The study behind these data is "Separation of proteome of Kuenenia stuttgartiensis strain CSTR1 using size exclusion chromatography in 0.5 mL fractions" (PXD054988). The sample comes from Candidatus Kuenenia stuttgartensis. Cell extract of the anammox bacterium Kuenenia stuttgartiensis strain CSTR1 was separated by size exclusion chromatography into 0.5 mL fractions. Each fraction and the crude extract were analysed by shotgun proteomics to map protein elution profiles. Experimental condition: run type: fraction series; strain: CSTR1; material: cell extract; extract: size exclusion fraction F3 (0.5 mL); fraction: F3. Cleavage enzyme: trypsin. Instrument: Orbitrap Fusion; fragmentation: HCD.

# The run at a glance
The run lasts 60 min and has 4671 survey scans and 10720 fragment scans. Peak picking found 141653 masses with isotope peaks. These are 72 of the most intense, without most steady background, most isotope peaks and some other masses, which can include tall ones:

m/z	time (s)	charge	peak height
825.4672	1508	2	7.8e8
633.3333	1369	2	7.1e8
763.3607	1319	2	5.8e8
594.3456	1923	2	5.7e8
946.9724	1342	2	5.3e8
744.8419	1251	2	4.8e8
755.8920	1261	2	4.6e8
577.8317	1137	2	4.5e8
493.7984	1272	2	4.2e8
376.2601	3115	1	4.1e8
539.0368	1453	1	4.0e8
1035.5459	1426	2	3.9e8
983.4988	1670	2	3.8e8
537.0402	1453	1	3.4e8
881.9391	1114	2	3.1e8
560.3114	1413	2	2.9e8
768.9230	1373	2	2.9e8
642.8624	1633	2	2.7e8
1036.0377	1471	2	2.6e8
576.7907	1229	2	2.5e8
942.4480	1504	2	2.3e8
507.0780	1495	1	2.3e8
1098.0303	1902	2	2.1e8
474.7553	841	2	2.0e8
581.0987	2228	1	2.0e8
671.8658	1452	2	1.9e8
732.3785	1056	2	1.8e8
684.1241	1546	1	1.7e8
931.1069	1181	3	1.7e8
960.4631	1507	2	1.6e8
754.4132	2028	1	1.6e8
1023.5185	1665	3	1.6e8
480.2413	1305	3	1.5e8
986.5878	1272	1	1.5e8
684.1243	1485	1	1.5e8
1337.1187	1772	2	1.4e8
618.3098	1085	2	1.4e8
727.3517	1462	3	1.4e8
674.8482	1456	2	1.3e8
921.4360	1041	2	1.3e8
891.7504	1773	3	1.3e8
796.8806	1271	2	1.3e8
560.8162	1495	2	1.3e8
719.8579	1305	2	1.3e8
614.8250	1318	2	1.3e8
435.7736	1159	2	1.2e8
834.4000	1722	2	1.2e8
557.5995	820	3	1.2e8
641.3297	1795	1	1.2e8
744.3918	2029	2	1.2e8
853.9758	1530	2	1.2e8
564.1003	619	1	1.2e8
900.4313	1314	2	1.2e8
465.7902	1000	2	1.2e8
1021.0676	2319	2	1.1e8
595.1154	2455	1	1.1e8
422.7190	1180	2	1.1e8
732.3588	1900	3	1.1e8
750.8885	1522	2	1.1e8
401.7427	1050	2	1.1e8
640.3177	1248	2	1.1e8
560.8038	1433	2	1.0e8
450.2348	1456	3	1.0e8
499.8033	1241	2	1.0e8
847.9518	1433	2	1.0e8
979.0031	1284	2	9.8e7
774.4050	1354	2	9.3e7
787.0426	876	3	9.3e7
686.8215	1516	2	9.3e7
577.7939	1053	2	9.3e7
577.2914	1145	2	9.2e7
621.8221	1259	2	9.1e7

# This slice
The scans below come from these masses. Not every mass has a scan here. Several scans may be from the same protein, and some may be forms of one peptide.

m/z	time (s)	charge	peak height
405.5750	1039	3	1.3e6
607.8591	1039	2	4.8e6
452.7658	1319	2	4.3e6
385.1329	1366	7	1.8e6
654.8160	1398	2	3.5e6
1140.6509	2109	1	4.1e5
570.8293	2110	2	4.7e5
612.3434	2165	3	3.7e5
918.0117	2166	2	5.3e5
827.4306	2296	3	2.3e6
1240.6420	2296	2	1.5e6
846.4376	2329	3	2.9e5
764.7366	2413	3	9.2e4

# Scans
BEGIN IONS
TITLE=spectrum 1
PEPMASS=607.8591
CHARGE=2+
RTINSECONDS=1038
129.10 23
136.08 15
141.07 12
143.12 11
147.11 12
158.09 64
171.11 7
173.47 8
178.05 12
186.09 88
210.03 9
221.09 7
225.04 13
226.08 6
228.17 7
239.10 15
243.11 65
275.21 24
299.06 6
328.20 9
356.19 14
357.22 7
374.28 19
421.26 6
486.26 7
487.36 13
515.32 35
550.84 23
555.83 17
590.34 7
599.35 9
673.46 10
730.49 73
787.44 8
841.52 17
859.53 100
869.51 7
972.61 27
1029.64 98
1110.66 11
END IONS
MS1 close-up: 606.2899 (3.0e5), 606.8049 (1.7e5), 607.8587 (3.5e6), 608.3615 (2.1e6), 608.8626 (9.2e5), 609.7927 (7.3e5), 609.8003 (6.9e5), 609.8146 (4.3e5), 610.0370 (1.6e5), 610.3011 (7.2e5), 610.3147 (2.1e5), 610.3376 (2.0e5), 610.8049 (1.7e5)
First choice: NAGLEGSVIVKK (confident)
Protein: Chaperonin GroEL (groEL_3, A0A2C9CFG1, Kuenenia stuttgartiensis)
Marked peaks: 129.10 -> y1-H2O, 143.12 -> int GL-CO, 147.11 -> y1, 158.09 -> a2, 171.11 -> int GL, 186.09 -> b2, 226.08 -> b3-NH3, 228.17 -> int VK, 243.11 -> b3, 275.21 -> y2, 328.20 -> a4, 356.19 -> b4, 357.22 -> int GSVI, 374.28 -> y3, 421.26 -> y8-H2O++, 487.36 -> y4, 515.32 -> y10++, 550.84 -> y11++, 599.35 -> precursor-NH3++, 673.46 -> y6, 730.49 -> y7, 841.52 -> y8-H2O, 859.53 -> y8, 972.61 -> y9, 1029.64 -> y10

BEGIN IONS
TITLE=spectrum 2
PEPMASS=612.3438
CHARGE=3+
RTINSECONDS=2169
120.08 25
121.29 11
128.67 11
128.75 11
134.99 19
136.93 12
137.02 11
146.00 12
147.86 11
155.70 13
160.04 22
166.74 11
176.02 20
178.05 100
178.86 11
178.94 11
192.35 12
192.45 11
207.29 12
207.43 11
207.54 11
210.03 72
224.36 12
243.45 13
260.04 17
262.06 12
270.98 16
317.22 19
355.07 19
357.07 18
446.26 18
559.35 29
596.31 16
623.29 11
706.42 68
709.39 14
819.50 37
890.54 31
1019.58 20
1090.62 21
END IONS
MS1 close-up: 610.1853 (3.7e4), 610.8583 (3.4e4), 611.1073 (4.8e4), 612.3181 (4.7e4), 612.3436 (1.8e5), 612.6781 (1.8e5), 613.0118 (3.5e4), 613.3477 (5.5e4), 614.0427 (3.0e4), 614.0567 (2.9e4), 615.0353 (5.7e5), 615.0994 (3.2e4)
First choice: GTTTATVLAEAIFLEGLK (probable)
Protein: Chaperonin GroEL (groEL_3, A0A2C9CFG1, Kuenenia stuttgartiensis)
Marked peaks: 120.08 -> Imm-F, 317.22 -> y3, 446.26 -> y4, 559.35 -> y5, 706.42 -> y6, 819.50 -> y7, 890.54 -> y8, 1019.58 -> y9, 1090.62 -> y10

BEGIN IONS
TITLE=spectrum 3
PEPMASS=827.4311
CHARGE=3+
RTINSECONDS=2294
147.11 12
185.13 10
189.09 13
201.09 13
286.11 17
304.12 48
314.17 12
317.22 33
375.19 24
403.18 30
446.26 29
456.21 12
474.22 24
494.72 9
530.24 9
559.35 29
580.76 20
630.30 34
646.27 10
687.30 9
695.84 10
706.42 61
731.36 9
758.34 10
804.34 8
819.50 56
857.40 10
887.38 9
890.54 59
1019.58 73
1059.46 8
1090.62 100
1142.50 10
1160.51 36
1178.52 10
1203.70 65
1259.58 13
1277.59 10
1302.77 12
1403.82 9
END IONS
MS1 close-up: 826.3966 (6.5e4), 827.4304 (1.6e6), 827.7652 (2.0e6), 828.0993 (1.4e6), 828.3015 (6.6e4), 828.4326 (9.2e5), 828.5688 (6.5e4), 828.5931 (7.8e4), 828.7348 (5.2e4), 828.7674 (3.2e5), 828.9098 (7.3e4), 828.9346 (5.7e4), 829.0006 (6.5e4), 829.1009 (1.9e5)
Compared with scan 2, this peptide measures about 645.26 Da heavier. The peaks in common include scan 2's y3, y4, y5, y6, y7, y8, y9 and y10.
First choice: TSDVAGDGTTTATVLAEAIFLEGLK (confident)
Protein: Chaperonin GroEL (groEL_3, A0A2C9CFG1, Kuenenia stuttgartiensis)
Marked peaks: 147.11 -> y1, 185.13 -> int LA, 189.09 -> b2, 201.09 -> int AE, 286.11 -> b3-H2O, 304.12 -> b3, 314.17 -> int LAE, 317.22 -> y3, 375.19 -> a4, 403.18 -> b4, 446.26 -> y4, 456.21 -> b5-H2O, 474.22 -> b5, 559.35 -> y5, 646.27 -> b7, 706.42 -> y6, 804.34 -> b9, 819.50 -> y7, 887.38 -> b10-H2O, 890.54 -> y8, 1019.58 -> y9, 1059.46 -> b12-H2O, 1090.62 -> y10, 1160.51 -> b13-H2O, 1178.52 -> b13, 1203.70 -> y11, 1259.58 -> b14-H2O, 1277.59 -> b14, 1302.77 -> y12, 1403.82 -> y13

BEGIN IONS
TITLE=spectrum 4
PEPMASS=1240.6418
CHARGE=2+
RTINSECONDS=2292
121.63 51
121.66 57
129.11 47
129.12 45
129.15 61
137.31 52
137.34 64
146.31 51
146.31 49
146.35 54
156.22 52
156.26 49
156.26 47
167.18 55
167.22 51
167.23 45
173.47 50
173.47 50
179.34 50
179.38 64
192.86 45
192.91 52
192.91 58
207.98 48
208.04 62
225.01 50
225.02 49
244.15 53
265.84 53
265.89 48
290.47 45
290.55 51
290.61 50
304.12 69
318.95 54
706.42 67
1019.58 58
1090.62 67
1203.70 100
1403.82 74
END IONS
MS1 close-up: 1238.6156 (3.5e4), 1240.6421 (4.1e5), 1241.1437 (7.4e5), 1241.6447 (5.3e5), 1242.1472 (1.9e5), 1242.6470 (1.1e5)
The same neutral mass as scan 3, in a different charge state and at about the same time. The peaks in common include that scan's b3, y6, y9, y10, y11 and y13.
First choice: TSDVAGDGTTTATVLAEAIFLEGLK (probable)
Protein: Chaperonin GroEL (groEL_3, A0A2C9CFG1, Kuenenia stuttgartiensis)
Marked peaks: 304.12 -> b3, 706.42 -> y6, 1019.58 -> y9, 1090.62 -> y10, 1203.70 -> y11, 1403.82 -> y13

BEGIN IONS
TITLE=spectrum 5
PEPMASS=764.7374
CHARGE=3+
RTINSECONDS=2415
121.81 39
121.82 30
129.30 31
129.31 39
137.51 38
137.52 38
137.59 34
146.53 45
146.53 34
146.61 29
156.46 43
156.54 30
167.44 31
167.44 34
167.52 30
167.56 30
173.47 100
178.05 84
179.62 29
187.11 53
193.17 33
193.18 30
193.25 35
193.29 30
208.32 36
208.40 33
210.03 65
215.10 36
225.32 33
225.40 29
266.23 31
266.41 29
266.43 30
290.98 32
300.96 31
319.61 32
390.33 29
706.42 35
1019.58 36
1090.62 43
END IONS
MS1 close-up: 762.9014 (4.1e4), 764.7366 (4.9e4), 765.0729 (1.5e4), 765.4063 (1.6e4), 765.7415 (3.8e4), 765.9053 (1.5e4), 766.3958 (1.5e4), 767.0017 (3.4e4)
Relative to scan 4, this peptide measures about 188.08 Da lighter. The peaks in common include that scan's y6, y9 and y10.
First choice: DVAGDGTTTATVLAEAIFLEGLK (possible)
Protein: Chaperonin GroEL (groEL_3, A0A2C9CFG1, Kuenenia stuttgartiensis), if the peptide is right
Marked peaks: 187.11 -> a2, 215.10 -> b2, 706.42 -> y6, 1019.58 -> y9, 1090.62 -> y10

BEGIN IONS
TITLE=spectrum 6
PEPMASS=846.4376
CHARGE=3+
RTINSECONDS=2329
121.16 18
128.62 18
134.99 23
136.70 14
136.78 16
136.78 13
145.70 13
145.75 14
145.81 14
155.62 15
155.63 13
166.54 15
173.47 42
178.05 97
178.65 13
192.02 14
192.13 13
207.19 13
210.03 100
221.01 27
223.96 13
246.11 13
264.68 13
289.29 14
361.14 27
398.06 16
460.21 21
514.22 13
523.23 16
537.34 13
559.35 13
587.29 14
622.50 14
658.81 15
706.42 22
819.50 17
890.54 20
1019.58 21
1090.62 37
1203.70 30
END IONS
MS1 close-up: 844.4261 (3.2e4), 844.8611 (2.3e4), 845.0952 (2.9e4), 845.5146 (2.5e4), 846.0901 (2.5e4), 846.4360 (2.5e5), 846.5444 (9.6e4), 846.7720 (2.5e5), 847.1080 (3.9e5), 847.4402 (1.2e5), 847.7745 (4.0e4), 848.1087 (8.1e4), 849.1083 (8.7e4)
First choice: (+57.02)-TSDVAGDGTTTATVLAEAIFLEGLK (unlikely)
Protein: Chaperonin GroEL (groEL_3, A0A2C9CFG1, Kuenenia stuttgartiensis), if the peptide is right
Marked peaks: 246.11 -> b2, 361.14 -> b3, 460.21 -> b4, 559.35 -> y5, 706.42 -> y6, 819.50 -> y7, 890.54 -> y8, 1019.58 -> y9, 1090.62 -> y10, 1203.70 -> y11

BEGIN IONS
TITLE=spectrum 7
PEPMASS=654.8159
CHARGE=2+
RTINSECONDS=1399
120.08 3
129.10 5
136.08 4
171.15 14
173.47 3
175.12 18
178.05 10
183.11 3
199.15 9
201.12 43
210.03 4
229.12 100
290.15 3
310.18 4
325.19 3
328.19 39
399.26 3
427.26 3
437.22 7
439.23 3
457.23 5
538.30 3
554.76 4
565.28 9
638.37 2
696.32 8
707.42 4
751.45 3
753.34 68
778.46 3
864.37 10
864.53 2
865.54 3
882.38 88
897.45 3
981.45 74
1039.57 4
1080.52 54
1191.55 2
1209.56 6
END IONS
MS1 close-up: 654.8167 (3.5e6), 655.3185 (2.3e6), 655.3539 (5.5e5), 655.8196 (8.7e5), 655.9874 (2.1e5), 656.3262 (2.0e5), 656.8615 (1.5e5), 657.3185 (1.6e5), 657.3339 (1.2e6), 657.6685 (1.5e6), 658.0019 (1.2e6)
First choice: VEVVEGMQFDR (confident)
Protein: Chaperonin GroEL (groEL_3, A0A2C9CFG1, Kuenenia stuttgartiensis)
Marked peaks: 120.08 -> Imm-F, 171.15 -> int VV-CO, 175.12 -> y1, 199.15 -> int VV, 201.12 -> a2, 229.12 -> b2, 290.15 -> y2, 310.18 -> b3-H2O, 328.19 -> b3, 399.26 -> a4, 427.26 -> b4, 437.22 -> y3, 457.23 -> int EVVE, 565.28 -> y4, 696.32 -> y5, 753.34 -> y6, 864.37 -> y7-H2O, 882.38 -> y7, 981.45 -> y8, 1080.52 -> y9, 1191.55 -> y10-H2O, 1209.56 -> y10

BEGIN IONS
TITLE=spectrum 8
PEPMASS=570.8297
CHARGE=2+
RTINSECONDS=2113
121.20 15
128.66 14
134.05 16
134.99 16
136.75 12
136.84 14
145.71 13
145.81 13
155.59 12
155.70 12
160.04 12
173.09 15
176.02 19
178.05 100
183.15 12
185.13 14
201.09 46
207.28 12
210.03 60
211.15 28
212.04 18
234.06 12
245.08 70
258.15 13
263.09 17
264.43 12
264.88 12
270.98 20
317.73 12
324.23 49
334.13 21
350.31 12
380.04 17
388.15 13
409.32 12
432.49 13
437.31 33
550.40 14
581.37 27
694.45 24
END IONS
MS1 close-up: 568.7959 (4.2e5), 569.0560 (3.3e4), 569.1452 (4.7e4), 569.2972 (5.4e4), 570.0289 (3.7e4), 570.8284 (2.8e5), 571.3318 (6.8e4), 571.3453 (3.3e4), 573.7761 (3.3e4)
First choice: TGVPLLIIAED (confident)
Protein: Chaperonin GroEL (groEL_3, A0A2C9CFG1, Kuenenia stuttgartiensis)
Marked peaks: 134.05 -> y1, 245.08 -> y2-H2O, 258.15 -> b3, 263.09 -> y2, 324.23 -> int PLL, 334.13 -> y3, 437.31 -> int PLLI, 550.40 -> int PLLII, 581.37 -> b6, 694.45 -> b7

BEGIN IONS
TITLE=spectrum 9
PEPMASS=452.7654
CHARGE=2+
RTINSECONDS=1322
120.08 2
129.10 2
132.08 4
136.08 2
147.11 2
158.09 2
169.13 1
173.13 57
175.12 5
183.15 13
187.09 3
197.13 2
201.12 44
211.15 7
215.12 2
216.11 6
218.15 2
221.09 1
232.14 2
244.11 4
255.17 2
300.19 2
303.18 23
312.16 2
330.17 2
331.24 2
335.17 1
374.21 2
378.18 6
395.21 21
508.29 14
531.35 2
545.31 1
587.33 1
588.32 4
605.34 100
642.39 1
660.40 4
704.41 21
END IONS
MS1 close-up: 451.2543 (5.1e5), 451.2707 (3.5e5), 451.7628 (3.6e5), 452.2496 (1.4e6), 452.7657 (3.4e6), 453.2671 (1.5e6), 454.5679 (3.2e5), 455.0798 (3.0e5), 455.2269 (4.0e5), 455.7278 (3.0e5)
First choice: unknown

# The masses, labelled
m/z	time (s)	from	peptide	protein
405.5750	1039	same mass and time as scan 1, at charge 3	NAGLEGSVIVKK	Chaperonin GroEL (A0A2C9CFG1)
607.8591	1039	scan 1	NAGLEGSVIVKK	Chaperonin GroEL (A0A2C9CFG1)
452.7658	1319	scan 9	unlabelled	-
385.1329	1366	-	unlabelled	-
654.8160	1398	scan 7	VEVVEGMQFDR	Chaperonin GroEL (A0A2C9CFG1)
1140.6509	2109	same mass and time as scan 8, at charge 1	TGVPLLIIAED	Chaperonin GroEL (A0A2C9CFG1)
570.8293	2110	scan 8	TGVPLLIIAED	Chaperonin GroEL (A0A2C9CFG1)
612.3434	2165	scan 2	GTTTATVLAEAIFLEGLK	Chaperonin GroEL (A0A2C9CFG1)
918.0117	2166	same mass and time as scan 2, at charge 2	GTTTATVLAEAIFLEGLK	Chaperonin GroEL (A0A2C9CFG1)
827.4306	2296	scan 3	TSDVAGDGTTTATVLAEAIFLEGLK	Chaperonin GroEL (A0A2C9CFG1)
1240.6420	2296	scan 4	TSDVAGDGTTTATVLAEAIFLEGLK	Chaperonin GroEL (A0A2C9CFG1)
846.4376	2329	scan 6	(+57.02)-TSDVAGDGTTTATVLAEAIFLEGLK (only a guess)	Chaperonin GroEL (A0A2C9CFG1), if the peptide is right
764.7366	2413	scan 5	DVAGDGTTTATVLAEAIFLEGLK (uncertain)	Chaperonin GroEL (A0A2C9CFG1), if the peptide is right

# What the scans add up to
- Scans 1, 2, 3, 4, 7 and 8: 5 peptides of Chaperonin GroEL (groEL_3, A0A2C9CFG1, Kuenenia stuttgartiensis). These scans cover residues 80-104, 186-196, 242-252 and 455-466 of its 556 residues. Scans 5 and 6 may belong here too.